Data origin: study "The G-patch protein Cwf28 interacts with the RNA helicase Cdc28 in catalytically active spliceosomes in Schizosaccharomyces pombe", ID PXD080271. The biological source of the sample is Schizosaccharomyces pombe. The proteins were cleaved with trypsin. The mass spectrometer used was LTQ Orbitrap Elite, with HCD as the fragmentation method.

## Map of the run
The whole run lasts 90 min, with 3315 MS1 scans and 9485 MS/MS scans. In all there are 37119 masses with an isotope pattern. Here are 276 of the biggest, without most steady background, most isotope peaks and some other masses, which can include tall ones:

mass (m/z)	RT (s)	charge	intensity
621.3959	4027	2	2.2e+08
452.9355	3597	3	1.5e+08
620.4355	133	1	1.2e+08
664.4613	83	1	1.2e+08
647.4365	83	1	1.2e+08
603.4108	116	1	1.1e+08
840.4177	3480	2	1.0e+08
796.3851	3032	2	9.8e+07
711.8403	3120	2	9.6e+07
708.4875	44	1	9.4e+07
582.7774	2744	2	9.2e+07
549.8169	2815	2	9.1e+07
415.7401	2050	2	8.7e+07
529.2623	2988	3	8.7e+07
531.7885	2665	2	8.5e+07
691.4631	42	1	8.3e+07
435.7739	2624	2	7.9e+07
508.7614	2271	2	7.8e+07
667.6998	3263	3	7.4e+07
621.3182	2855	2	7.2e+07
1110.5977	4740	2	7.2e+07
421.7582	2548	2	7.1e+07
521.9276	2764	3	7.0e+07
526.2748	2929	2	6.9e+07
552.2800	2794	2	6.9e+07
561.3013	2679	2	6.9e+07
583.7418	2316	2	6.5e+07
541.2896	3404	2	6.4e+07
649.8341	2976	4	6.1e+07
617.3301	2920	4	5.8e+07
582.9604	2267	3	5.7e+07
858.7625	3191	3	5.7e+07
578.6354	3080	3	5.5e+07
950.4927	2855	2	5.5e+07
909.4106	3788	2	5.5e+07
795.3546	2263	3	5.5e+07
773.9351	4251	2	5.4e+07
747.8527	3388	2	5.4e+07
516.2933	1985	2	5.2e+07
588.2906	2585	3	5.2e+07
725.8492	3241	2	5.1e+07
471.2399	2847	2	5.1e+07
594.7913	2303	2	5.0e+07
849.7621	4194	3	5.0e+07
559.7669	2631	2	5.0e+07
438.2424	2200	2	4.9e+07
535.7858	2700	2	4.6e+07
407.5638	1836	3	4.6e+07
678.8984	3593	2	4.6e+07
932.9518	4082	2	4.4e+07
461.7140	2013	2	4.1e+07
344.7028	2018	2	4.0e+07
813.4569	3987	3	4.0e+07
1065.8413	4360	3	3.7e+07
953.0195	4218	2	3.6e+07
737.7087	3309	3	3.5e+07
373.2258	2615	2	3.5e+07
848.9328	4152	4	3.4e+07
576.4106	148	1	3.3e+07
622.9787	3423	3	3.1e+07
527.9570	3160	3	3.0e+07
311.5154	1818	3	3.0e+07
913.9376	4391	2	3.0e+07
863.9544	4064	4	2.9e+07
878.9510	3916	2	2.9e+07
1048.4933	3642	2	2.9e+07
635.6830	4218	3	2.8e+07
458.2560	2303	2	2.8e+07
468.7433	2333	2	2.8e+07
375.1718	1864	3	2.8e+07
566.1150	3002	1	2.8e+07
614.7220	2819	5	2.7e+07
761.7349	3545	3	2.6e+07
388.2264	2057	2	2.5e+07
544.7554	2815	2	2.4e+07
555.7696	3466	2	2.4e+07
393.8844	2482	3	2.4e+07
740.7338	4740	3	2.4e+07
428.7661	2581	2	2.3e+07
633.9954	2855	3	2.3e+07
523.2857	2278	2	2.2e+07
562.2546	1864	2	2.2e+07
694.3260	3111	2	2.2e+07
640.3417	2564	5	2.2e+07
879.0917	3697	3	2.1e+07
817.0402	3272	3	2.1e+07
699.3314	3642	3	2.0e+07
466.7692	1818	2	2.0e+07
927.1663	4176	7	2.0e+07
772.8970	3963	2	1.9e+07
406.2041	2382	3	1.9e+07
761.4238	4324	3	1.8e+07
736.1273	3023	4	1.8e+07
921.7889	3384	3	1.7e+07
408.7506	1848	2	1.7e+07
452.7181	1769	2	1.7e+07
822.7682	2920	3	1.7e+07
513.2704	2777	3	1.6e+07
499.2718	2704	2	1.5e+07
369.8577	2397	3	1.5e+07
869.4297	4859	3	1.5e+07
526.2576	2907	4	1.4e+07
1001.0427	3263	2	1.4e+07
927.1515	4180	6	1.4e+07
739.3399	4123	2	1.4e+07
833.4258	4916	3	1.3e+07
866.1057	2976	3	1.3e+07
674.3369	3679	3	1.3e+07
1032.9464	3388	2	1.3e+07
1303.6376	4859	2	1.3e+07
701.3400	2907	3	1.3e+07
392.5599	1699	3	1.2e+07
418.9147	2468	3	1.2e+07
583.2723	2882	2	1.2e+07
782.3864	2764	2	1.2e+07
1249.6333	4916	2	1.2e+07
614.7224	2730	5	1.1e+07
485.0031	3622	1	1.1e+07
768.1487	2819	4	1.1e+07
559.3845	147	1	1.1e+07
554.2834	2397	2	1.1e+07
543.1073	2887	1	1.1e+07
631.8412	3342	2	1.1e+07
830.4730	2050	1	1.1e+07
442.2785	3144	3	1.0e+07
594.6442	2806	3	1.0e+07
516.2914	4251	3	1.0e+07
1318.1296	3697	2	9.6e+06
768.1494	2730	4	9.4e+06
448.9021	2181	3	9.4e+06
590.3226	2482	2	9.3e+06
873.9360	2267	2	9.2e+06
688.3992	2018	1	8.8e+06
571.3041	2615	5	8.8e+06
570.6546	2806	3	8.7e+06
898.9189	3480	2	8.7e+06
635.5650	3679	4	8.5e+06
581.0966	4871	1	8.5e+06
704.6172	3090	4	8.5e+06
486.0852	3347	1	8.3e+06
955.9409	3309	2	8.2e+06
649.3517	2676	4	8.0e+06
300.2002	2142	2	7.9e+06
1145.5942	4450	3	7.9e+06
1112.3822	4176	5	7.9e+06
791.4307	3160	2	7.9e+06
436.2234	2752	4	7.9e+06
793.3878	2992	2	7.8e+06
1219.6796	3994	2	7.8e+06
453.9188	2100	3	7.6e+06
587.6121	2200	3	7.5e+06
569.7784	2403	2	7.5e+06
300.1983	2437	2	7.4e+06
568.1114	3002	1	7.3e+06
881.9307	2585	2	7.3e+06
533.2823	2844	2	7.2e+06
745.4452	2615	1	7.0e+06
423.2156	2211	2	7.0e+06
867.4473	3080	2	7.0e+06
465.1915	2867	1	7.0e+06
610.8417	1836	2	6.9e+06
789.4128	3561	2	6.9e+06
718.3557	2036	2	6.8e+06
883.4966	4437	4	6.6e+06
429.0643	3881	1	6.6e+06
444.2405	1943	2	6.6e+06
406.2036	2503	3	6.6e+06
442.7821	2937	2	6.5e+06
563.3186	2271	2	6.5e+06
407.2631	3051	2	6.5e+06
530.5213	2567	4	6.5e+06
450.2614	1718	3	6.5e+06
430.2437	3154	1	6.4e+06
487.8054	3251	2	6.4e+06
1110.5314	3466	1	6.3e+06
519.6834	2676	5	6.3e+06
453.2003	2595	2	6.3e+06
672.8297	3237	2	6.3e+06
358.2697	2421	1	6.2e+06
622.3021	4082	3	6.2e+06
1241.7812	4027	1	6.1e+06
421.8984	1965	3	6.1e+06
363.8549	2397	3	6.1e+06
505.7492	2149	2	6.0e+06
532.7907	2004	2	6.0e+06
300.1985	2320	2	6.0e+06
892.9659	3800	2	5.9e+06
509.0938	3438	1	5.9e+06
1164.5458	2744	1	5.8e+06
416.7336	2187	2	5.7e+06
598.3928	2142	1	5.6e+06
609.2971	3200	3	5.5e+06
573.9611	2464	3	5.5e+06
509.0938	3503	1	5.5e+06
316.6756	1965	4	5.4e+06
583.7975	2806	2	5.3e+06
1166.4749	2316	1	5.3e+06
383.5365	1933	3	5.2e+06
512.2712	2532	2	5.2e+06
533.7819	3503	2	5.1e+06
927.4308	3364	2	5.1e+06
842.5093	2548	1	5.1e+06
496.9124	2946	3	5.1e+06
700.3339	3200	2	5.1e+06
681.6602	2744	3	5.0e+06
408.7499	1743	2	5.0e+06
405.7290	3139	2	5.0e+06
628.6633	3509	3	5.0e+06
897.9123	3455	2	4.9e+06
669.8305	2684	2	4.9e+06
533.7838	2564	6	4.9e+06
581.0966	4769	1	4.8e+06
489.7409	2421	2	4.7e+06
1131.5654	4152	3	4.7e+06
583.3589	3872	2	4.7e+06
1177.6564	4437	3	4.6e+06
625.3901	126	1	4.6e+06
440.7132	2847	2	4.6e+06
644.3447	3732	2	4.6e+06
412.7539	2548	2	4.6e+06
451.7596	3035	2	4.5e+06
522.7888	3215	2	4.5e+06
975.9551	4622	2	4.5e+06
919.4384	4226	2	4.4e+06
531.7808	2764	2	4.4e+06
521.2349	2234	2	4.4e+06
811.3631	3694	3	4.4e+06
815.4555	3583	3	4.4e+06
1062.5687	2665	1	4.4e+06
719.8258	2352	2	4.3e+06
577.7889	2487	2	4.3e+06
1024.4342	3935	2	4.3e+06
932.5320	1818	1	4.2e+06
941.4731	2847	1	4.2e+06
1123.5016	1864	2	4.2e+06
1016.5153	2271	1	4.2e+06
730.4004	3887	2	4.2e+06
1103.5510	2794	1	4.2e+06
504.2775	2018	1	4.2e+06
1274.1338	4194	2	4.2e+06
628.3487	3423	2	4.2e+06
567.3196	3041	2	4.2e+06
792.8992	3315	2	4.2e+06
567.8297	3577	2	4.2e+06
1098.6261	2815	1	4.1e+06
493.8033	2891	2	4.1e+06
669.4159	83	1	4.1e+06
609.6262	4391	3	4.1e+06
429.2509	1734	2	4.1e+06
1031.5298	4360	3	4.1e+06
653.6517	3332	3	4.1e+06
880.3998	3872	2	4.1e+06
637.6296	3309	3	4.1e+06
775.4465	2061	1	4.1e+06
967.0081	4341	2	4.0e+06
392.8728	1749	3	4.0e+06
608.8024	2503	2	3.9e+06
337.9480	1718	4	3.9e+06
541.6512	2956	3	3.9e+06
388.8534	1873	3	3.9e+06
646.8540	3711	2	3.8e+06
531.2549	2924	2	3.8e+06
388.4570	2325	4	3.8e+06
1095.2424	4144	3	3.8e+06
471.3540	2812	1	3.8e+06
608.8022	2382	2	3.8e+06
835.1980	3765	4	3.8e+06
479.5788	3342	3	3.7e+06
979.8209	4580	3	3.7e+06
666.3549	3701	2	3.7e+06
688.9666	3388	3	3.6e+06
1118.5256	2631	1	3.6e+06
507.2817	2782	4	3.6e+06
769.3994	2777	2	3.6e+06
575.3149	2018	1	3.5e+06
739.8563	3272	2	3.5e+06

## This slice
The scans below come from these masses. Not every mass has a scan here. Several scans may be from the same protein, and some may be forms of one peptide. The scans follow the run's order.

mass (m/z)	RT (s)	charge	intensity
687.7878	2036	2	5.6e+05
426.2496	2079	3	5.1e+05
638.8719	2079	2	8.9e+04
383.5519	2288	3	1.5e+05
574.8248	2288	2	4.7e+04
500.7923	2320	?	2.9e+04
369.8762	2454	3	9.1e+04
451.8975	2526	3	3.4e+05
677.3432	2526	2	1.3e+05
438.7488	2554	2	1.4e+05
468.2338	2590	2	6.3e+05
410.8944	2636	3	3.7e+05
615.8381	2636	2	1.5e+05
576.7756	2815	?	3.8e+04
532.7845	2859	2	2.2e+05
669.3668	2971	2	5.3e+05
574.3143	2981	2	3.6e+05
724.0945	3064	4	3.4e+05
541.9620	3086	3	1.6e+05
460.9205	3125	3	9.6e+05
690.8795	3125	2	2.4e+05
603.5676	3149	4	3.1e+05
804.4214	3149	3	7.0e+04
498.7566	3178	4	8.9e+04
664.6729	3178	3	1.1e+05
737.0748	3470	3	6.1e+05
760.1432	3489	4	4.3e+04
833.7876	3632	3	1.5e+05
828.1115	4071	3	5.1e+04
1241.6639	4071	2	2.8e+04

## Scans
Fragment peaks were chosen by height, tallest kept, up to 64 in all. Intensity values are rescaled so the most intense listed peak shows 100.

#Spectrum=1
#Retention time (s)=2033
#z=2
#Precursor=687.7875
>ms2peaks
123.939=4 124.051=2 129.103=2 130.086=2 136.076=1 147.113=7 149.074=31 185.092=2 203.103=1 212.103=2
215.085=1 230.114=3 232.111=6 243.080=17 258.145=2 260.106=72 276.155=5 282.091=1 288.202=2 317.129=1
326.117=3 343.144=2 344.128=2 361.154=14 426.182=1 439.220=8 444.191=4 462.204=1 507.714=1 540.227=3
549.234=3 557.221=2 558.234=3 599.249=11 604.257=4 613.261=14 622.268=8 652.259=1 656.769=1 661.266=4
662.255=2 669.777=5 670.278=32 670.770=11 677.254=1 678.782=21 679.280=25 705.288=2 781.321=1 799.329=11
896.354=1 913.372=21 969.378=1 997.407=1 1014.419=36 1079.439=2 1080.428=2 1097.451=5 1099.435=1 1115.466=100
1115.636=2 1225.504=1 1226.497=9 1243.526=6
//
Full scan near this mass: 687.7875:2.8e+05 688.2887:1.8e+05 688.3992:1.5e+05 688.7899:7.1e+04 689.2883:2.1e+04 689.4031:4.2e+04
Likeliest peptide: MQTTNEAC[Carbamidomethyl]YEK
Certainty: almost certain
Alternative assignments: none in contention
Source protein: Pre-mRNA-splicing factor brr2 (brr2, Q9UT24)
Ions assigned:
y1 147.113
y2 276.155
y3 439.220
y4 599.249
y6 799.329
y7 913.372
y8 1014.419
y8 2+ 507.714
y9 1115.466
y9 2+ 558.234
y10 1243.526
y10 2+ 622.268
b2 260.106
b3 361.154
b4 462.204
b6 705.288
y1-H2O 129.103
y1-NH3 130.086
y2-H2O 258.145
y6-H2O 781.321
y9-H2O 1097.451
y9-H2O 2+ 549.234
y10-H2O 1225.504
y10-NH3 1226.497
y10-H2O 2+ 613.261
b2-NH3 243.080
b3-H2O 343.144
b3-NH3 344.128
b4-H2O 444.191
a2 232.111
precursor-H2O 2+ 678.782
precursor-NH3 2+ 679.280
internal TT-H2O 185.092
internal TT 203.103
internal QT-H2O 212.103
internal QT 230.114
immonium Y 136.076

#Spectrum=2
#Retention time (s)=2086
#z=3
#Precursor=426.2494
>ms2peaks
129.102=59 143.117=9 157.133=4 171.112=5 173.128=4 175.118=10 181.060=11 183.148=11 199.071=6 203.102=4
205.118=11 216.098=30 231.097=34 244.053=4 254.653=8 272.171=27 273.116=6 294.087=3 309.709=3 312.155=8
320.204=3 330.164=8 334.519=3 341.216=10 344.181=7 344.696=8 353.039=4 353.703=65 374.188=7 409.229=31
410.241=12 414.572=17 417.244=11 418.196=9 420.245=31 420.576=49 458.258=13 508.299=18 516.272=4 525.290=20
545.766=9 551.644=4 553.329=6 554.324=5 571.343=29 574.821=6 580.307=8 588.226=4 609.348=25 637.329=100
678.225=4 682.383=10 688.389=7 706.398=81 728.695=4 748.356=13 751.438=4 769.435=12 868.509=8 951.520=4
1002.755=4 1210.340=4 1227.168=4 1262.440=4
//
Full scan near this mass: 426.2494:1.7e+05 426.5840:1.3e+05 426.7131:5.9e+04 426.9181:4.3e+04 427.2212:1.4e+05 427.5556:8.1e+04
Likeliest peptide: KVTEIPTVHPR
Certainty: almost certain
Alternative assignments: none in contention
Source protein: Pre-mRNA-splicing factor brr2 (brr2, Q9UT24)
Ions assigned:
y1 175.118
y2 272.171
y3 409.229
y3 2+ 205.118
y4 508.299
y4 2+ 254.653
y5 609.348
y6 706.398
y6 2+ 353.703
y7 2+ 410.241
y9 2+ 525.290
y10 2+ 574.821
b4 458.258
b5 571.343
b7 769.435
b8 868.509
y6-H2O 688.389
y6-H2O 2+ 344.696
b5-H2O 553.329
b5-NH3 554.324
b7-H2O 751.438
precursor-H2O 3+ 420.245
precursor-NH3 3+ 420.576
internal TE-CO 203.102
internal TE 231.097
internal VTE-H2O 312.155
internal VTE 330.164
internal TEI 344.181

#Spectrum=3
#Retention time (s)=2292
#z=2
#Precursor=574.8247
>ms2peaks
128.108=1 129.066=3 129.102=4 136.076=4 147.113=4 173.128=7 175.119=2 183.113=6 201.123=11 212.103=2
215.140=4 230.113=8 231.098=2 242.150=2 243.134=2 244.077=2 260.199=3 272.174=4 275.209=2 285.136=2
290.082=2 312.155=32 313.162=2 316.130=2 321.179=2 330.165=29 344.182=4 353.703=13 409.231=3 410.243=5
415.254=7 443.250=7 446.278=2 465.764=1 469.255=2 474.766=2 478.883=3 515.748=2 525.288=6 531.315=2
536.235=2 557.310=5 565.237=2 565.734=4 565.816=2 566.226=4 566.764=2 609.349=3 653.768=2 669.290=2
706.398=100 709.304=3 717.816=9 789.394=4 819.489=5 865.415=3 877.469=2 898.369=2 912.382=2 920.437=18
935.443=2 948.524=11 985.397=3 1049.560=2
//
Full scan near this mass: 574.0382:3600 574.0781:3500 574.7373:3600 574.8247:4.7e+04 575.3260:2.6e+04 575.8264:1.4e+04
Against scan 2, this peptide measures about 128.09 Da lighter. The peaks in common include that scan's y1, y2, y3, y5, y6, y6 2+, y7 2+ and y9 2+. Shifted by that mass: scan 2's b4 to 330.165 (b3 here), b5 to 443.250 (b4 here).
Likeliest peptide: VTEIPTVHPR
Certainty: almost certain
Alternative assignments: none in contention
Source protein: Pre-mRNA-splicing factor brr2 (brr2, Q9UT24)
Ions assigned:
y1 175.119
y2 272.174
y3 409.231
y5 609.349
y6 706.398
y6 2+ 353.703
y7 819.489
y7 2+ 410.243
y8 948.524
y8 2+ 474.766
y9 1049.560
y9 2+ 525.288
b2 201.123
b3 330.165
b4 443.250
b8 877.469
y8-H2O 2+ 465.764
b2-H2O 183.113
b3-H2O 312.155
a2 173.128
a4 415.254
precursor-H2O 2+ 565.816
internal EI-CO 215.140
internal TE 231.098
internal EI 243.134
internal TEI 344.182

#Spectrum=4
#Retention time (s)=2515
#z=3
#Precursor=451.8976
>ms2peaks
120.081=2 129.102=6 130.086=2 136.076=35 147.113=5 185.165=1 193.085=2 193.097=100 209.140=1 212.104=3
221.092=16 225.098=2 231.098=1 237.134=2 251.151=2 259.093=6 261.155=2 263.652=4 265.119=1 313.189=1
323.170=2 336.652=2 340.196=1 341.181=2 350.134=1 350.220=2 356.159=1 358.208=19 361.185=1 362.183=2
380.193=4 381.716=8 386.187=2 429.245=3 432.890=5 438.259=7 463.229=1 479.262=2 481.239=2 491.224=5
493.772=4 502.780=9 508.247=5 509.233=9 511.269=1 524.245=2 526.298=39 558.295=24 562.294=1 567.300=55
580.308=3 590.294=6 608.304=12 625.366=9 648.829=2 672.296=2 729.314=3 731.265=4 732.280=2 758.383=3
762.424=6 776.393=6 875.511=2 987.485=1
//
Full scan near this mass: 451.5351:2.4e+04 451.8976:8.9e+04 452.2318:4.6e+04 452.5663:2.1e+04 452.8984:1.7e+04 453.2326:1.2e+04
Likeliest peptide: GYEEIHVPAPNK
Certainty: almost certain
Alternative assignments: none in contention
Source protein: Pre-mRNA-splicing factor brr2 (brr2, Q9UT24)
Ions assigned:
y1 147.113
y2 261.155
y3 358.208
y4 429.245
y5 526.298
y5 2+ 263.652
y6 625.366
y6 2+ 313.189
y7 762.424
y7 2+ 381.716
y8 875.511
y8 2+ 438.259
y9 2+ 502.780
y10 2+ 567.300
y11 2+ 648.829
y11 3+ 432.890
b2 221.092
b3 350.134
b6 729.314
y1-H2O 129.102
y1-NH3 130.086
y3-H2O 340.196
y3-NH3 341.181
y9-H2O 2+ 493.772
y10-H2O 2+ 558.295
b6-H2O 2+ 356.159
a2 193.097
internal HV-CO 209.140
internal PN 212.104
internal EE-CO 231.098
internal HV 237.134
internal IH 251.151
internal EE 259.093
internal IHV 350.220
internal EIH-H2O 362.183
internal EIH 380.193
internal EIHV 479.262
internal EEIH 509.233
immonium Y 136.076

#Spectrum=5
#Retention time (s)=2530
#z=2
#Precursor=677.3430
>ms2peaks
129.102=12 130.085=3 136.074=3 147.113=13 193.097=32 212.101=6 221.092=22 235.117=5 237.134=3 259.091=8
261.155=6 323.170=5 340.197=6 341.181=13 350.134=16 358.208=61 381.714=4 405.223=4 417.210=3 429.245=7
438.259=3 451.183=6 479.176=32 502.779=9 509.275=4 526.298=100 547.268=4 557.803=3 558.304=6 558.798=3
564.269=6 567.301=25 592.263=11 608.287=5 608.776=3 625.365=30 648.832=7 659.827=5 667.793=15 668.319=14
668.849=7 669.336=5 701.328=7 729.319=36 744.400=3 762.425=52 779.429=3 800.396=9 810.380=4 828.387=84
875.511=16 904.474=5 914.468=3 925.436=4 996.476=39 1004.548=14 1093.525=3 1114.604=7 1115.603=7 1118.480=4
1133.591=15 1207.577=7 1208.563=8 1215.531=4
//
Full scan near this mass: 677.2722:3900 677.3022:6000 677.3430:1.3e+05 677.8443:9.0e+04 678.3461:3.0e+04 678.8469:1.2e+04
The same neutral mass as scan 4, at another charge and at about the same time. The peaks in common include scan 4's y6, y7, y7 2+, y8, y8 2+, y9 2+, y10 2+ and y11 2+.
Likeliest peptide: GYEEIHVPAPNK
Certainty: almost certain
Alternative assignments: none in contention
Source protein: Pre-mRNA-splicing factor brr2 (brr2, Q9UT24)
Ions assigned:
y1 147.113
y2 261.155
y3 358.208
y4 429.245
y5 526.298
y6 625.365
y7 762.425
y7 2+ 381.714
y8 875.511
y8 2+ 438.259
y9 1004.548
y9 2+ 502.779
y10 1133.591
y10 2+ 567.301
y11 2+ 648.832
b2 221.092
b3 350.134
b4 479.176
b5 592.263
b6 729.319
b7 828.387
b8 925.436
b9 996.476
b10 1093.525
b10 2+ 547.268
b11 1207.577
y1-H2O 129.102
y1-NH3 130.085
y3-H2O 340.197
y3-NH3 341.181
y5-NH3 509.275
b7-H2O 810.380
a2 193.097
a4 451.183
a5 564.269
a6 701.328
a7 800.396
internal PN 212.101
internal HV 237.134
internal EE 259.091
internal HVPA 405.223
immonium Y 136.074

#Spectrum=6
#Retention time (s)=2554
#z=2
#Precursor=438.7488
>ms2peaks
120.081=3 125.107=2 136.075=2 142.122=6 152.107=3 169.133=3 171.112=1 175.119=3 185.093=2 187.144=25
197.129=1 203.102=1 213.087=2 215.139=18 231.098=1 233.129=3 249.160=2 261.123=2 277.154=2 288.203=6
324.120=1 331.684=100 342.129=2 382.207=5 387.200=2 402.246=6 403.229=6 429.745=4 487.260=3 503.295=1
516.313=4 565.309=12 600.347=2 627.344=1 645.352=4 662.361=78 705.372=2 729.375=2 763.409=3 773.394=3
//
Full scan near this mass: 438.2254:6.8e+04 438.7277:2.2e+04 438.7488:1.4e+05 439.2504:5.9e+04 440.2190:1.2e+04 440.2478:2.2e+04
Likeliest peptide: LTPYNIR
Certainty: almost certain
Alternative assignments: none in contention
Source protein: Pre-mRNA-splicing factor brr2 (brr2, Q9UT24)
Ions assigned:
y1 175.119
y2 288.203
y3 402.246
y4 565.309
y5 662.361
y5 2+ 331.684
y6 763.409
y6 2+ 382.207
b2 215.139
b2-H2O 197.129
a2 187.144
precursor-H2O 2+ 429.745
internal PY-CO 233.129
internal PY 261.123
immonium Y 136.075

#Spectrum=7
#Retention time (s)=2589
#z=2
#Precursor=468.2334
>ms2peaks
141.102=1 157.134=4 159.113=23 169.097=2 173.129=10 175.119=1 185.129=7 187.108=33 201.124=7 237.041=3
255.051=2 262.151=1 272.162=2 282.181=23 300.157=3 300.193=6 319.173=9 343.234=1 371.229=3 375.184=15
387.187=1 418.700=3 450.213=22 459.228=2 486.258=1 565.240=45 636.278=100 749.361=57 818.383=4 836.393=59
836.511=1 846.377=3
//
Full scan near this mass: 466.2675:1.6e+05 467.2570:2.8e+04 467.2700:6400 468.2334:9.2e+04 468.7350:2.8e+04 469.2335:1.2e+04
Likeliest peptide: VSIADMGSR
Certainty: almost certain
Alternative assignments: none in contention
Source protein: Pre-mRNA-splicing factor brr2 (brr2, Q9UT24)
Ions assigned:
y1 175.119
y2 262.151
y3 319.173
y4 450.213
y5 565.240
y6 636.278
y7 749.361
y7 2+ 375.184
y8 836.393
y8 2+ 418.700
b2 187.108
b3 300.193
b4 371.229
b5 486.258
y8-H2O 818.383
b2-H2O 169.097
b3-H2O 282.181
a2 159.113
a4 343.234
precursor-H2O 2+ 459.228
internal IA-CO 157.134
internal SI-CO 173.129
internal IA 185.129
internal SI 201.124
internal SIA 272.162
internal IAD 300.157
internal SIAD 387.187

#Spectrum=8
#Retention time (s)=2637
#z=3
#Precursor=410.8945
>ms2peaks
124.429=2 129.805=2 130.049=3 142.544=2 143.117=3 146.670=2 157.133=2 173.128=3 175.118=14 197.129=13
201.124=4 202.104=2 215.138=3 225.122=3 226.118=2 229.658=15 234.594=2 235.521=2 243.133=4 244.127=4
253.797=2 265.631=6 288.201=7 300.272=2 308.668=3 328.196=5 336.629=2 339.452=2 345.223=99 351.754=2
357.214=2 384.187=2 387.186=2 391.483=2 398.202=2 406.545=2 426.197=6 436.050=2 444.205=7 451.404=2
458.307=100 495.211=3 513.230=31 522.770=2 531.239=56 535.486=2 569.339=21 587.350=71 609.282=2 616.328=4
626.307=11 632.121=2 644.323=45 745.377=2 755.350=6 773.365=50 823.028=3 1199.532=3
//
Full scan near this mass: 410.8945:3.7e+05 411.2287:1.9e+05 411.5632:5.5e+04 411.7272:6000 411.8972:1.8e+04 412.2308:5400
Likeliest peptide: KDAESLEIGIR
Certainty: almost certain
Alternative assignments: none in contention
Source protein: Pre-mRNA-splicing factor brr2 (brr2, Q9UT24)
Ions assigned:
y1 175.118
y2 288.201
y3 345.223
y4 458.307
y4 2+ 229.658
y5 587.350
b2 244.127
b4 444.205
b5 531.239
b6 644.323
b7 773.365
b7 2+ 387.186
y3-NH3 328.196
y5-H2O 569.339
b2-H2O 226.118
b4-H2O 426.197
b5-H2O 513.230
b6-H2O 626.307
b7-H2O 755.350
a6 616.328
internal SL-CO 173.128
internal SL 201.124
internal LE-CO 215.138
internal LE-H2O 225.122
internal LE 243.133

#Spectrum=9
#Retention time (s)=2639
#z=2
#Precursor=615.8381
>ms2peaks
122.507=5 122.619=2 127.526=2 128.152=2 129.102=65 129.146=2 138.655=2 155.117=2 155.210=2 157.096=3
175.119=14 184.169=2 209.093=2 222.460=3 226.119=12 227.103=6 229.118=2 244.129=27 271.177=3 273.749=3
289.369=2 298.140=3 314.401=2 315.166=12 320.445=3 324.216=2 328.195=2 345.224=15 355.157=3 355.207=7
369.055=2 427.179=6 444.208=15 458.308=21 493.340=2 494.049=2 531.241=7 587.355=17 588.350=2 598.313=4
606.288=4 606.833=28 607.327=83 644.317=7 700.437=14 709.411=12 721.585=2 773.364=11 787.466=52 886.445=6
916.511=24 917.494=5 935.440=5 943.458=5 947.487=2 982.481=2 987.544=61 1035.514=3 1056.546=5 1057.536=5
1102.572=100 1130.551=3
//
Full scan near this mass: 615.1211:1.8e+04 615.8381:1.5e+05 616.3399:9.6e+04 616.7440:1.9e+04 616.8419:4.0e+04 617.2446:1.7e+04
The same neutral mass as scan 8, in a different charge state and at about the same time. Recurring here: that scan's b4, b5, b6, b7, y1, y3, y4 and y5.
Likeliest peptide: KDAESLEIGIR
Certainty: almost certain
Alternative assignments: none in contention
Source protein: Pre-mRNA-splicing factor brr2 (brr2, Q9UT24)
Ions assigned:
y1 175.119
y3 345.224
y4 458.308
y5 587.355
y6 700.437
y7 787.466
y8 916.511
y9 987.544
y10 1102.572
b2 244.129
b3 315.166
b4 444.208
b5 531.241
b6 644.317
b7 773.364
b8 886.445
b9 943.458
b10 1056.546
y2-NH3 271.177
y3-NH3 328.195
b2-H2O 226.119
b2-NH3 227.103
b3-NH3 298.140
b4-NH3 427.179
precursor-H2O 2+ 606.833
precursor-NH3 2+ 607.327

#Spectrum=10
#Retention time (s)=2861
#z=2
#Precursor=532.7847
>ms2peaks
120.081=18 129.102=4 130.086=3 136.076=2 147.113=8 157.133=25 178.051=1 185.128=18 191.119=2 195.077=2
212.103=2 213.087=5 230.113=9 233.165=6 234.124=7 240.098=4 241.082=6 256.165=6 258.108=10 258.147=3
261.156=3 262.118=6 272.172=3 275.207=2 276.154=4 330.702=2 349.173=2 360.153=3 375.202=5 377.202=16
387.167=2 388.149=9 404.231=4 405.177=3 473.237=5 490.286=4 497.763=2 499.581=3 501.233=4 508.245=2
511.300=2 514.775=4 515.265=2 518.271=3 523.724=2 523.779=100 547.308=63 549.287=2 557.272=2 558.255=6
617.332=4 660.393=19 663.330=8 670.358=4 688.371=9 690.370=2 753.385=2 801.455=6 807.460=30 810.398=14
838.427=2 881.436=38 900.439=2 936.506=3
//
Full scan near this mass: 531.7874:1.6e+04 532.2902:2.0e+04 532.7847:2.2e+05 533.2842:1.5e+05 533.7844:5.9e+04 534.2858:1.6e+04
Likeliest peptide: QEFIGITEK
Certainty: almost certain
Alternative assignments: none in contention
Source protein: Pre-mRNA-splicing factor brr2 (brr2, Q9UT24)
Ions assigned:
y1 147.113
y2 276.154
y3 377.202
y4 490.286
y5 547.308
y6 660.393
y6 2+ 330.702
y7 807.460
y7 2+ 404.231
y8 936.506
b2 258.108
b3 405.177
b6 688.371
y1-H2O 129.102
y1-NH3 130.086
y2-H2O 258.147
b2-H2O 240.098
b2-NH3 241.082
b3-H2O 387.167
b3-NH3 388.149
b4-NH3 501.233
b5-H2O 557.272
b5-NH3 558.255
b6-H2O 670.358
b8-H2O 900.439
a2 230.113
precursor-H2O 2+ 523.779
immonium F 120.081
Looks chimeric with: ALAFNSISDK (2+, m/z 533.28): b2 185.128, b3 256.165, y3 349.173, y5 549.287, y6 663.330, y7 810.398, y8 881.436

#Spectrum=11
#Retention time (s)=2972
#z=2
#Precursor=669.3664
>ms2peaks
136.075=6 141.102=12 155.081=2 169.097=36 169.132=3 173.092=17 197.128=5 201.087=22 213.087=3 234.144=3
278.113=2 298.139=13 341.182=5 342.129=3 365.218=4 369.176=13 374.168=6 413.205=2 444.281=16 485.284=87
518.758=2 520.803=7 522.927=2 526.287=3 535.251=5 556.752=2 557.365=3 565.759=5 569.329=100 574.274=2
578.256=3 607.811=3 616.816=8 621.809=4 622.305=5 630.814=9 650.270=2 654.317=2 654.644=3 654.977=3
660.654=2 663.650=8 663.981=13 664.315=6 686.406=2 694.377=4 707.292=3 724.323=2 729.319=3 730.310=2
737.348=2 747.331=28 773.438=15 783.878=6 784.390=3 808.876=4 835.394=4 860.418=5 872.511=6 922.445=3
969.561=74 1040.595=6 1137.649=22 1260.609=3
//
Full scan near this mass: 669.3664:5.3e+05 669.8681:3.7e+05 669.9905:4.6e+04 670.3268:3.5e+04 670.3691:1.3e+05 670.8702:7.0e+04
Likeliest peptide: AEPAPVSEIPLSK
Certainty: almost certain
Alternative assignments: none in contention
Source protein: Pre-mRNA-splicing factor brr2 (brr2, Q9UT24)
Ions assigned:
y2 234.144
y4 444.281
y5 557.365
y6 686.406
y7 773.438
y8 872.511
y9 969.561
y9 2+ 485.284
y10 1040.595
y10 2+ 520.803
y11 1137.649
y11 2+ 569.329
b2 201.087
b3 298.139
b4 369.176
a2 173.092
a4 341.182
internal PA-CO 141.102
internal PA 169.097
internal PV-CO 169.132
internal PV 197.128
internal PAPV 365.218
internal PVSE 413.205
internal PVSEI 526.287

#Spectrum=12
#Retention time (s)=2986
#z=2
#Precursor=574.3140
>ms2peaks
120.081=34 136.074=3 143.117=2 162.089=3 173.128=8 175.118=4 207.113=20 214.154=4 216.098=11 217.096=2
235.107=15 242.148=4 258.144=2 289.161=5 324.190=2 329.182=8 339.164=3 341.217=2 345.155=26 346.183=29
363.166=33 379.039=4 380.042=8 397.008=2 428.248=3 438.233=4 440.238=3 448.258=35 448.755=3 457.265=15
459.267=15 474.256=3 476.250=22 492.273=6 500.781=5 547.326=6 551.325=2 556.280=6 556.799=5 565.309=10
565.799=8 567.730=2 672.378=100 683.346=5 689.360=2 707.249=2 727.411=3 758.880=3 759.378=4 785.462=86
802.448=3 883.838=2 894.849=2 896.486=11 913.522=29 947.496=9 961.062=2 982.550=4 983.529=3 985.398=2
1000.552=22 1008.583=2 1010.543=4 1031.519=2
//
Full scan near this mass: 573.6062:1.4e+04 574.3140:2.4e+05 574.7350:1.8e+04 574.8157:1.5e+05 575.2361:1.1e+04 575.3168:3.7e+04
Likeliest peptide: FSQLVNLGNR
Certainty: almost certain
Alternative assignments: none in contention
Source protein: Pre-mRNA-splicing factor brr2 (brr2, Q9UT24)
Ions assigned:
y1 175.118
y2 289.161
y3 346.183
y4 459.267
y6 672.378
y7 785.462
y8 913.522
y8 2+ 457.265
y9 1000.552
y9 2+ 500.781
b2 235.107
b3 363.166
b4 476.250
b6 689.360
b7 802.448
y5-NH3 556.280
y8-NH3 896.486
y8-NH3 2+ 448.755
y9-H2O 982.550
y9-NH3 983.529
b2-H2O 217.096
b3-H2O 345.155
a2 207.113
a4 448.258
precursor-H2O 2+ 565.309
precursor-NH3 2+ 565.799
internal QL-CO 214.154
internal SQ 216.098
internal QL 242.148
internal SQL 329.182
internal QLV 341.217
internal SQLV 428.248
immonium F 120.081

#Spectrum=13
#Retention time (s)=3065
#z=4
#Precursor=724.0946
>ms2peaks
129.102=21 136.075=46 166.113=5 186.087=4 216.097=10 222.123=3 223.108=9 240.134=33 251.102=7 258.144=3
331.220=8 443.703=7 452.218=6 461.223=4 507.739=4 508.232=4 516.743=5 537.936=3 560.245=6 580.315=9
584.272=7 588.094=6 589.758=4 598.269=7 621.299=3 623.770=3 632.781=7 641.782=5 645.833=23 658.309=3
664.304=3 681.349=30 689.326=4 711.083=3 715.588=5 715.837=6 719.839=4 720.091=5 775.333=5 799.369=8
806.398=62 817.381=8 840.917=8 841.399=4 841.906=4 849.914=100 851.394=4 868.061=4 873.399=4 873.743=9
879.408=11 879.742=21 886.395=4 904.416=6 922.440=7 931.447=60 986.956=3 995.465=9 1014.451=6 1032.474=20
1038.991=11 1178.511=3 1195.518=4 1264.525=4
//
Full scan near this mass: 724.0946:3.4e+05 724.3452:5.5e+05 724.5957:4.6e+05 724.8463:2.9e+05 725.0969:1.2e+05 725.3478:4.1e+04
Likeliest peptide: EKPNYGQSQYSYSAMSNLVTQADRR
Certainty: highly likely
Alternative assignments: none in contention
Source protein: Pre-mRNA-splicing factor brr2 (brr2, Q9UT24)
Ions assigned:
y2 331.220
y2 2+ 166.113
y10 2+ 580.315
y11 2+ 645.833
y12 2+ 681.349
y14 2+ 806.398
y14 3+ 537.936
y15 2+ 849.914
y16 2+ 931.447
y16 3+ 621.299
y17 2+ 995.465
y18 2+ 1038.991
y23 3+ 879.408
b2 258.144
b6 689.326
b7 817.381
b8 904.416
b9 1032.474
b9 2+ 516.743
b10 2+ 598.269
b11 2+ 641.782
y15-H2O 2+ 840.917
y15-NH3 2+ 841.399
y16-H2O 2+ 922.440
y17-NH3 2+ 986.956
b2-H2O 240.134
b4-NH3 452.218
b7-H2O 799.369
b8-H2O 886.395
b8-H2O 2+ 443.703
b9-H2O 1014.451
b9-H2O 2+ 507.739
b9-NH3 2+ 508.232
b10-NH3 1178.511
b10-NH3 2+ 589.758
b11-H2O 2+ 632.781
precursor-NH3 4+ 719.839
internal GQ 186.087
internal QS 216.097
internal YS-CO 223.108
internal YS 251.102
internal PNYGQ 560.245
immonium Y 136.075
precursor-NH3 4+ M+1 720.091
y15-NH3 2+ M+1 841.906
y23 3+ M+1 879.742

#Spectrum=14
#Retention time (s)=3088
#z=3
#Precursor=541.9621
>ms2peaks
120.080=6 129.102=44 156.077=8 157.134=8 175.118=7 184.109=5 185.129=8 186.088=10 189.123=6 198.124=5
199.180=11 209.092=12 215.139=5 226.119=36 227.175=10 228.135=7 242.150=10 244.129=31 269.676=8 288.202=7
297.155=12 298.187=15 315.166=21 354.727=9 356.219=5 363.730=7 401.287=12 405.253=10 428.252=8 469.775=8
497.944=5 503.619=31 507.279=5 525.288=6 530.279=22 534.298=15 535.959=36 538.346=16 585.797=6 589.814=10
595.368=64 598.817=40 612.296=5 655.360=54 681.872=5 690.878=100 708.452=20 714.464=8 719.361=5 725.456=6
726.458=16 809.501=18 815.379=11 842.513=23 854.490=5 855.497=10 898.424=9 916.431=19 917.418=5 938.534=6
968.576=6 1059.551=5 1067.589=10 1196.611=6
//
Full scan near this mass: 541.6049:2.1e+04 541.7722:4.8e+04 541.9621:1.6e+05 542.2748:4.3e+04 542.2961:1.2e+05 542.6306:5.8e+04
Likeliest peptide: DKALEEETIGHLLR
Certainty: almost certain
Alternative assignments: none in contention
Source protein: Pre-mRNA-splicing factor brr2 (brr2, Q9UT24)
Ions assigned:
y1 175.118
y2 288.202
y3 401.287
y4 538.346
y4 2+ 269.676
y5 595.368
y5 2+ 298.187
y6 708.452
y6 2+ 354.727
y7 809.501
y7 2+ 405.253
y8 938.534
y8 2+ 469.775
y9 1067.589
y9 2+ 534.298
y10 2+ 598.817
y11 2+ 655.360
y12 2+ 690.878
y13 3+ 503.619
b2 244.129
b3 315.166
b4 428.252
b7 815.379
b8 916.431
b11 2+ 612.296
y9-H2O 2+ 525.288
y10-H2O 2+ 589.814
y12-H2O 2+ 681.872
b2-H2O 226.119
b3-H2O 297.155
b8-H2O 898.424
precursor-H2O 3+ 535.959
internal AL-CO 157.134
internal AL 185.129
internal LL-CO 199.180
internal TI 215.139
internal LL 227.175

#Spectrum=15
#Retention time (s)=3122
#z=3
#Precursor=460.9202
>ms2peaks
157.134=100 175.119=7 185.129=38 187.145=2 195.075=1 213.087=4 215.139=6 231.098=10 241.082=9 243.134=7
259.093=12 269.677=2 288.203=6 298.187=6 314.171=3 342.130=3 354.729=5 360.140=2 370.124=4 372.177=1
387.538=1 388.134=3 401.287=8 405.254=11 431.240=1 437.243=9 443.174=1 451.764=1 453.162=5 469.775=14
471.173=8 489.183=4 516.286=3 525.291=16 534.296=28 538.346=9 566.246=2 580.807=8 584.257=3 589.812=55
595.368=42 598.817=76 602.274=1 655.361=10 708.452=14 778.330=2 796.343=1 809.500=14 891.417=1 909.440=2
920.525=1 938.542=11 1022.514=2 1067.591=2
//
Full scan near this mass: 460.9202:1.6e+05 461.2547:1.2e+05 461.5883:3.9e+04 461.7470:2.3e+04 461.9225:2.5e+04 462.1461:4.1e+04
Against scan 14, the neutral mass is about 243.13 Da lighter. Shared peaks include that scan's y7, y7 2+, y8, y8 2+, y9, y9 2+, y10 2+ and y11 2+. Shifted by that mass: scan 14's b4 to 185.129 (b2 here).
Likeliest peptide: ALEEETIGHLLR
Certainty: almost certain
Alternative assignments: none in contention
Source protein: Pre-mRNA-splicing factor brr2 (brr2, Q9UT24)
Ions assigned:
y1 175.119
y2 288.203
y3 401.287
y4 538.346
y4 2+ 269.677
y5 595.368
y5 2+ 298.187
y6 708.452
y6 2+ 354.729
y7 809.500
y7 2+ 405.254
y8 938.542
y8 2+ 469.775
y9 1067.591
y9 2+ 534.296
y10 2+ 598.817
y11 2+ 655.361
y11 3+ 437.243
b2 185.129
b3 314.171
y8-H2O 920.525
y9-H2O 2+ 525.291
y10-H2O 2+ 589.812
a2 157.134
internal TI-CO 187.145
internal ET-H2O 213.087
internal TI 215.139
internal ET 231.098
internal EE-H2O 241.082
internal LE 243.134
internal EE 259.093
internal EET-H2O 342.130
internal EET 360.140
internal EEE-H2O 370.124
internal LEE 372.177
internal EEE 388.134
internal EEET 489.183

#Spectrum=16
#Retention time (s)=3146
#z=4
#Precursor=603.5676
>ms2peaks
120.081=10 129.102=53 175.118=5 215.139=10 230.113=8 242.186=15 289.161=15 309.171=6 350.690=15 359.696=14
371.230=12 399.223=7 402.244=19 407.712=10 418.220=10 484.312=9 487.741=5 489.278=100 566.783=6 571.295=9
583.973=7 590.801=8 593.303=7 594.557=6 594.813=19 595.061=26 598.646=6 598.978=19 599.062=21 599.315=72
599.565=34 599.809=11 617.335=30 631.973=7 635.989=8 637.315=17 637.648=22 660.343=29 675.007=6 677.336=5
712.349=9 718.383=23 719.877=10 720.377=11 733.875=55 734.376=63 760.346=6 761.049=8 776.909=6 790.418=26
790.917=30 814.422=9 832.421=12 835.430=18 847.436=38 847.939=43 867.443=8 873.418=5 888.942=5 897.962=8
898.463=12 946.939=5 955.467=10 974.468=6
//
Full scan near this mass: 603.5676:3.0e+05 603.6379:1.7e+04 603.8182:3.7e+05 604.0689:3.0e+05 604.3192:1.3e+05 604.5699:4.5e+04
Likeliest peptide: IKELPEWSHQAFLNTQSLNR
Certainty: almost certain
Alternative assignments: none in contention
Source protein: Pre-mRNA-splicing factor brr2 (brr2, Q9UT24)
Ions assigned:
y1 175.118
y2 289.161
y3 402.244
y4 489.278
y5 617.335
y5 2+ 309.171
y6 718.383
y6 2+ 359.696
y7 832.421
b2 242.186
b3 371.230
b4 484.312
b11 2+ 660.343
b12 2+ 733.875
b13 2+ 790.418
b14 2+ 847.436
b15 2+ 897.962
b15 3+ 598.978
y6-H2O 2+ 350.690
y7-H2O 814.422
y7-H2O 2+ 407.712
y16-H2O 2+ 955.467
precursor-H2O 4+ 599.062
precursor-NH3 4+ 599.315
internal TQ 230.113
immonium F 120.081
precursor-NH3 4+ M+1 599.565
b12 2+ M+1 734.376
b13 2+ M+1 790.917
b14 2+ M+1 847.939
b15 2+ M+1 898.463

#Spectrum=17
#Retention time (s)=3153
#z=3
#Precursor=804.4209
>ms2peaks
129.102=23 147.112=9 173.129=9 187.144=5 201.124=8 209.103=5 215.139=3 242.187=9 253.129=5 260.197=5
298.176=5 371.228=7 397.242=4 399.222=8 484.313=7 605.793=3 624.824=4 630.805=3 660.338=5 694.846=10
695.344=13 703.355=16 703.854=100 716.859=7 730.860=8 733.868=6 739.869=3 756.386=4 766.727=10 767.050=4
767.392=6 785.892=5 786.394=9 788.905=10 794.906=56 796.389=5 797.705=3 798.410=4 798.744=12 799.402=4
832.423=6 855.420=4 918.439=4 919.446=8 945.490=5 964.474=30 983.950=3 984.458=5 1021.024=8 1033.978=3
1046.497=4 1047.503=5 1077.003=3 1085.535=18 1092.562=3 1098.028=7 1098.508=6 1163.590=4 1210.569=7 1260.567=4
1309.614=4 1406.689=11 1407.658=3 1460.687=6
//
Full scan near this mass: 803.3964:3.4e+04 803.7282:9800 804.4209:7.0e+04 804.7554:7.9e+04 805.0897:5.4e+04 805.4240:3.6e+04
Same neutral mass as scan 16, in a different charge state and at about the same time. The peaks in common include scan 16's b2, b3, b4, b11 2+, b12 2+ and y7.
Likeliest peptide: IKELPEWSHQAFLNTQSLNR
Certainty: highly likely
Alternative assignments: none in contention
Source protein: Pre-mRNA-splicing factor brr2 (brr2, Q9UT24)
Ions assigned:
y7 832.423
y9 1092.562
y16 2+ 964.474
y17 2+ 1021.024
y18 2+ 1085.535
y19 3+ 766.727
b2 242.187
b3 371.228
b4 484.313
b10 2+ 624.824
b11 2+ 660.338
b12 2+ 733.868
precursor-H2O 3+ 798.410
precursor-NH3 3+ 798.744

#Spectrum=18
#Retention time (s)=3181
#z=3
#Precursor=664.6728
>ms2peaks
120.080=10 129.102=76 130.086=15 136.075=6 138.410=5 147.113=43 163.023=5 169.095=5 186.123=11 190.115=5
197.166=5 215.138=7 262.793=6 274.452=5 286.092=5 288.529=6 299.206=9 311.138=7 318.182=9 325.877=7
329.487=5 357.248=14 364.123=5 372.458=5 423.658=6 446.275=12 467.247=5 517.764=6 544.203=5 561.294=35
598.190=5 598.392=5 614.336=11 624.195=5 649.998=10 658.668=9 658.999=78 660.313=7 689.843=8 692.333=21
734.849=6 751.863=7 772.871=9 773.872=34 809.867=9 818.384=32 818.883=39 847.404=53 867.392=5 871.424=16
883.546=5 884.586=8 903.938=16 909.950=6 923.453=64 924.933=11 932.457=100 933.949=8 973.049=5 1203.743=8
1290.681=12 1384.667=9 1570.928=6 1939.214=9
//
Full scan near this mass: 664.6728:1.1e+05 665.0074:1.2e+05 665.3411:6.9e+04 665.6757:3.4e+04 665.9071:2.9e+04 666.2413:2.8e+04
Likeliest peptide: KGLFYFDSTYRPC[Carbamidomethyl]PLK
Certainty: almost certain
Alternative assignments: none in contention
Source protein: Pre-mRNA-splicing factor brr2 (brr2, Q9UT24)
Ions assigned:
y1 147.113
y3 357.248
y5 614.336
y7 2+ 467.247
y9 2+ 561.294
y11 2+ 692.333
y12 2+ 773.872
y13 2+ 847.404
y14 2+ 903.938
y15 2+ 932.457
b2 186.123
b3 299.206
b4 446.275
b11 2+ 689.843
b13 2+ 818.384
b15 2+ 923.453
y1-H2O 129.102
y1-NH3 130.086
b2-NH3 169.095
b13-NH3 2+ 809.867
precursor-H2O 3+ 658.668
precursor-NH3 3+ 658.999
internal FY 311.138
internal GLF 318.182
immonium F 120.080
immonium Y 136.075
b13 2+ M+1 818.883

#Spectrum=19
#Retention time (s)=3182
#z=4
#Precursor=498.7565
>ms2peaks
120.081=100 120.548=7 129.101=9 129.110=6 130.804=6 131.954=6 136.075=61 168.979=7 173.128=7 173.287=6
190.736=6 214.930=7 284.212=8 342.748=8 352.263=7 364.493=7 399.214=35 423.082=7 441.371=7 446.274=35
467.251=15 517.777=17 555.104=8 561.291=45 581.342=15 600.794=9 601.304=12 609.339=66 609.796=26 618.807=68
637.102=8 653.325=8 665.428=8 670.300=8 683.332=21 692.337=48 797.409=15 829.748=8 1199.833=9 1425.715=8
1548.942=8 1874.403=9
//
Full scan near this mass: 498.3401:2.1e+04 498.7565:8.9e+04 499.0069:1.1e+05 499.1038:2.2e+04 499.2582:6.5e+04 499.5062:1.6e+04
The same neutral mass as scan 18, at another charge and at about the same time. Shared peaks include that scan's b4, y7 2+, y9 2+ and y11 2+.
Likeliest peptide: KGLFYFDSTYRPC[Carbamidomethyl]PLK
Certainty: highly likely
Alternative assignments: none in contention
Source protein: Pre-mRNA-splicing factor brr2 (brr2, Q9UT24)
Ions assigned:
y7 2+ 467.251
y8 2+ 517.777
y9 2+ 561.291
y10 2+ 618.807
y11 2+ 692.337
b4 446.274
b5 609.339
y1-H2O 129.101
y10-H2O 2+ 609.796
y11-H2O 2+ 683.332
a5 581.342
immonium F 120.081
immonium Y 136.075

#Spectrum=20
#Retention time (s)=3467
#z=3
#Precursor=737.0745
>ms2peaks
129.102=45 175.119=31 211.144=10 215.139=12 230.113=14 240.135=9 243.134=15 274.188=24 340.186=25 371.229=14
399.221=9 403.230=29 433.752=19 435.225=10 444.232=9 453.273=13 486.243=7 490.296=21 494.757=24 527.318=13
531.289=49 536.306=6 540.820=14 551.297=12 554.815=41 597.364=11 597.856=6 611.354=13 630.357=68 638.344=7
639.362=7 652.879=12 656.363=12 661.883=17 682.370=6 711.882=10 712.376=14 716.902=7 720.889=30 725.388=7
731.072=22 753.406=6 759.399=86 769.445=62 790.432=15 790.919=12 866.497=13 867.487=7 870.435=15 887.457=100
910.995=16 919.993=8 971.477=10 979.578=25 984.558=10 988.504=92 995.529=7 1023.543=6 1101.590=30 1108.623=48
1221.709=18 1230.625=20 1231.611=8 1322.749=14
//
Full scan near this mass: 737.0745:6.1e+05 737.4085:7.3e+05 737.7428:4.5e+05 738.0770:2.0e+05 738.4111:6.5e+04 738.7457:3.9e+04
Likeliest peptide: IEKPSTLPLELTQEVQEVR
Certainty: almost certain
Alternative assignments: none in contention
Source protein: Pre-mRNA-splicing factor brr2 (brr2, Q9UT24)
Ions assigned:
y1 175.119
y2 274.188
y3 403.230
y4 531.289
y5 630.357
y6 759.399
y7 887.457
y7 2+ 444.232
y8 988.504
y8 2+ 494.757
y9 1101.590
y9 2+ 551.297
y10 1230.625
y12 2+ 720.889
y16 2+ 919.993
b2 243.134
b3 371.229
b6 656.363
b7 769.445
b8 866.497
b8 2+ 433.752
b9 979.578
b9 2+ 490.296
b10 1108.623
b10 2+ 554.815
b11 1221.709
b11 2+ 611.354
b12 1322.749
b12 2+ 661.883
b14 2+ 790.432
y7-NH3 870.435
y7-H2O 2+ 435.225
y8-NH3 971.477
y8-NH3 2+ 486.243
y12-H2O 2+ 711.882
y12-NH3 2+ 712.376
y16-H2O 2+ 910.995
b6-H2O 638.344
b12-H2O 2+ 652.879
b13-H2O 2+ 716.902
a2 215.139
precursor-H2O 3+ 731.072
internal LP 211.144
internal TQ 230.113
internal PLE 340.186
internal PSTL 399.221
internal LPLE 453.273

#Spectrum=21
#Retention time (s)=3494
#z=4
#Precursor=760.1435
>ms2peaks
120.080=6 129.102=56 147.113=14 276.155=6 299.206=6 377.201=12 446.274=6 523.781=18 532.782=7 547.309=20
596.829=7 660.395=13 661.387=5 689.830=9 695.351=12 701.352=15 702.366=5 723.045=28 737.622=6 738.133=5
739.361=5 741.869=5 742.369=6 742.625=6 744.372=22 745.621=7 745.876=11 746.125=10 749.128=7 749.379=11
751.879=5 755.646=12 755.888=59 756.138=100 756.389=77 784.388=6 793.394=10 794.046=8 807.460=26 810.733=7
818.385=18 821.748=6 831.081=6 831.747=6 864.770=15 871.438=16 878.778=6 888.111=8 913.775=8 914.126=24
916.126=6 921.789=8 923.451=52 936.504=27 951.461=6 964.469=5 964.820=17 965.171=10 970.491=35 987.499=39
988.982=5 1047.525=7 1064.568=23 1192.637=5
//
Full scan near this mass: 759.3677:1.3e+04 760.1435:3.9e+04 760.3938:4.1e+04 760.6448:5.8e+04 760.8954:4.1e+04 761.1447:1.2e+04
Compared with scan 18, the neutral mass is about 1045.55 Da heavier. The peaks in common include that scan's b3, b4, b11 2+, b13 2+, b15 2+ and y1.
Likeliest peptide: KGLFYFDSTYRPC[Carbamidomethyl]PLKQEFIGITEK
Certainty: almost certain
Alternative assignments: none in contention
Source protein: Pre-mRNA-splicing factor brr2 (brr2, Q9UT24)
Ions assigned:
y1 147.113
y2 276.155
y3 377.201
y5 547.309
y6 660.395
y7 807.460
y8 936.504
y9 1064.568
y9 2+ 532.782
y10 1192.637
y10 2+ 596.829
y18 3+ 723.045
y21 3+ 864.770
y22 3+ 913.775
y24 3+ 970.491
b3 299.206
b4 446.274
b7 871.438
b11 2+ 689.830
b13 2+ 818.385
b15 2+ 923.451
b16 2+ 987.499
b17 3+ 701.352
b18 3+ 744.372
b19 3+ 793.394
b20 3+ 831.081
b24 3+ 964.469
y1-H2O 129.102
y9-NH3 1047.525
y9-H2O 2+ 523.781
precursor-H2O 4+ 755.646
precursor-NH3 4+ 755.888
immonium F 120.080
precursor-NH3 4+ M+1 756.138
precursor-NH3 4+ M+2 756.389

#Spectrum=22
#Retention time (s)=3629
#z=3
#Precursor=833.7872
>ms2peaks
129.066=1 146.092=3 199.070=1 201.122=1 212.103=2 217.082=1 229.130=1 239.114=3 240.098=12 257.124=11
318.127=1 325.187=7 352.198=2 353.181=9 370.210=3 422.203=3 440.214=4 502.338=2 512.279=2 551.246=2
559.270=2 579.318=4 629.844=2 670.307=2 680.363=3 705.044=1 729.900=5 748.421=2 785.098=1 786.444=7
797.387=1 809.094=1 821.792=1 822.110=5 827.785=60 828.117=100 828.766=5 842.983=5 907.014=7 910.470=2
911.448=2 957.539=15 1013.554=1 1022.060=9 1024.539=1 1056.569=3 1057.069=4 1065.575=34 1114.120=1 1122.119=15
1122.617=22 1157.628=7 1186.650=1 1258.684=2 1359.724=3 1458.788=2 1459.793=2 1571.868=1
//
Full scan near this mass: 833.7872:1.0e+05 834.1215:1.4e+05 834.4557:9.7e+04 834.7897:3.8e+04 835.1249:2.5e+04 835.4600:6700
Likeliest peptide: QQISETQIIVTTPEKWDIITR
Certainty: almost certain
Alternative assignments: none in contention
Source protein: Pre-mRNA-splicing factor brr2 (brr2, Q9UT24)
Ions assigned:
y4 502.338
y9 1157.628
y9 2+ 579.318
y10 1258.684
y10 2+ 629.844
y11 1359.724
y11 2+ 680.363
y12 1458.788
y12 2+ 729.900
y13 1571.868
y13 2+ 786.444
y14 2+ 842.983
y15 2+ 907.014
y16 2+ 957.539
y17 2+ 1022.060
y18 2+ 1065.575
y19 2+ 1122.119
b2 257.124
b3 370.210
y17-NH3 2+ 1013.554
y18-H2O 2+ 1056.569
y18-NH3 2+ 1057.069
b2-H2O 239.114
b2-NH3 240.098
b3-H2O 352.198
b3-NH3 353.181
b4-NH3 440.214
b6-NH3 670.307
b7-H2O 797.387
b8-H2O 910.470
b8-NH3 911.448
b9-NH3 1024.539
b10-H2O 1122.617
a2 229.130
precursor-H2O 3+ 827.785
precursor-NH3 3+ 828.117
internal SE-H2O 199.070
internal IS 201.122
internal SE 217.082
internal SET 318.127
y12 M+1 1459.793

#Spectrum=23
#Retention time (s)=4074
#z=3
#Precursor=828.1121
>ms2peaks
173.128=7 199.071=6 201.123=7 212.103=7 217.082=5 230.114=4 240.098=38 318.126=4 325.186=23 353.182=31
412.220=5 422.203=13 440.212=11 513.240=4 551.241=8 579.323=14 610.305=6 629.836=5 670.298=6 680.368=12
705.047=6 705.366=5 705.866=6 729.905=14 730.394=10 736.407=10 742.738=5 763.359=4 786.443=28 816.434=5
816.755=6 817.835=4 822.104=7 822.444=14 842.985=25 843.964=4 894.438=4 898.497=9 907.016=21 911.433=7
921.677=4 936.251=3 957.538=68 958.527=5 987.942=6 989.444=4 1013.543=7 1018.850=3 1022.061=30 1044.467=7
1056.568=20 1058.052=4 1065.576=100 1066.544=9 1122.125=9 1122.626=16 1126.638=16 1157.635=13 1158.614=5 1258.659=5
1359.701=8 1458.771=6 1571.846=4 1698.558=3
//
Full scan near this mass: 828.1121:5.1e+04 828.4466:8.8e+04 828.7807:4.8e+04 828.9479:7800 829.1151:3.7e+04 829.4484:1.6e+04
Against scan 22, the neutral mass is about 17.03 Da lighter. The peaks in common include that scan's y12 2+, y13 2+, y14 2+, y15 2+, y16 2+, y17 2+, y18 2+ and y19 2+. Moved by the same mass: that scan's b2 to 240.098, b3 to 353.182.
Likeliest peptide: [Gln->pyro-Glu]-QQISETQIIVTTPEKWDIITR
Certainty: almost certain
Alternative assignments: none in contention
Source protein: Pre-mRNA-splicing factor brr2 (brr2, Q9UT24)
Ions assigned:
y9 1157.635
y9 2+ 579.323
y10 1258.659
y10 2+ 629.836
y11 1359.701
y11 2+ 680.368
y12 1458.771
y12 2+ 729.905
y13 2+ 786.443
y14 2+ 842.985
y15 2+ 907.016
y16 2+ 957.538
y17 2+ 1022.061
y18 2+ 1065.576
y19 2+ 1122.125
b2 240.098
b3 353.182
b4 440.212
b6 670.298
b8 911.433
y15-NH3 2+ 898.497
y17-NH3 2+ 1013.543
y18-H2O 2+ 1056.568
b4-H2O 422.203
b5-H2O 551.241
b8-NH3 894.438
a2 212.103
a3 325.186
a4 412.220
precursor-H2O 3+ 822.104
precursor-NH3 3+ 822.444
internal IS-CO 173.128
internal SE-H2O 199.071
internal IS 201.123
internal SE 217.082
internal TQ 230.114
y19 2+ M+1 1122.626

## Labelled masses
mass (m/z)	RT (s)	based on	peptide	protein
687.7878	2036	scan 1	MQTTNEAC[Carbamidomethyl]YEK	brr2
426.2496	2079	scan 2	KVTEIPTVHPR	brr2
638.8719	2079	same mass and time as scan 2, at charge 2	KVTEIPTVHPR	brr2
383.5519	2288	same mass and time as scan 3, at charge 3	VTEIPTVHPR	brr2
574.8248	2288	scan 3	VTEIPTVHPR	brr2
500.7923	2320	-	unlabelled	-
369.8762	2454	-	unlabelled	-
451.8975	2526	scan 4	GYEEIHVPAPNK	brr2
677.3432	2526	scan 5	GYEEIHVPAPNK	brr2
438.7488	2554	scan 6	LTPYNIR	brr2
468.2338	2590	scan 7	VSIADMGSR	brr2
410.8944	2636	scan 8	KDAESLEIGIR	brr2
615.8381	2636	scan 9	KDAESLEIGIR	brr2
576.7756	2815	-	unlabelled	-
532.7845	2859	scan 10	QEFIGITEK	brr2
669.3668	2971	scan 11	AEPAPVSEIPLSK	brr2
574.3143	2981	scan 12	FSQLVNLGNR	brr2
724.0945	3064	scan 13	EKPNYGQSQYSYSAMSNLVTQADRR	brr2
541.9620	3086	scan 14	DKALEEETIGHLLR	brr2
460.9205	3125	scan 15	ALEEETIGHLLR	brr2
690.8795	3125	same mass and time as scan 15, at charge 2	ALEEETIGHLLR	brr2
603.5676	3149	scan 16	IKELPEWSHQAFLNTQSLNR	brr2
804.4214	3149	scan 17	IKELPEWSHQAFLNTQSLNR	brr2
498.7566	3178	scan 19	KGLFYFDSTYRPC[Carbamidomethyl]PLK	brr2
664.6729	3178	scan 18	KGLFYFDSTYRPC[Carbamidomethyl]PLK	brr2
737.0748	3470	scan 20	IEKPSTLPLELTQEVQEVR	brr2
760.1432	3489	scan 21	KGLFYFDSTYRPC[Carbamidomethyl]PLKQEFIGITEK	brr2
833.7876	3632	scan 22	QQISETQIIVTTPEKWDIITR	brr2
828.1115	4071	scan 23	[Gln->pyro-Glu]-QQISETQIIVTTPEKWDIITR	brr2
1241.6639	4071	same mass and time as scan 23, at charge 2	[Gln->pyro-Glu]-QQISETQIIVTTPEKWDIITR	brr2

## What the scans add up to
- Scans 1, 2, 3, 4, 5, 6, 7, 8, 9, 10, 11, 12, 13, 14, 15, 16, 17, 18, 19, 20, 21, 22 and 23: 18 peptides of Pre-mRNA-splicing factor brr2 (brr2, Q9UT24). These scans cover residues 21-45, 65-73, 76-94, 98-108, 199-208, 289-299, 423-435, 480-491, 503-522, 598-604, 617-637, 710-734, 740-750 and 779-792 of its 2176 residues.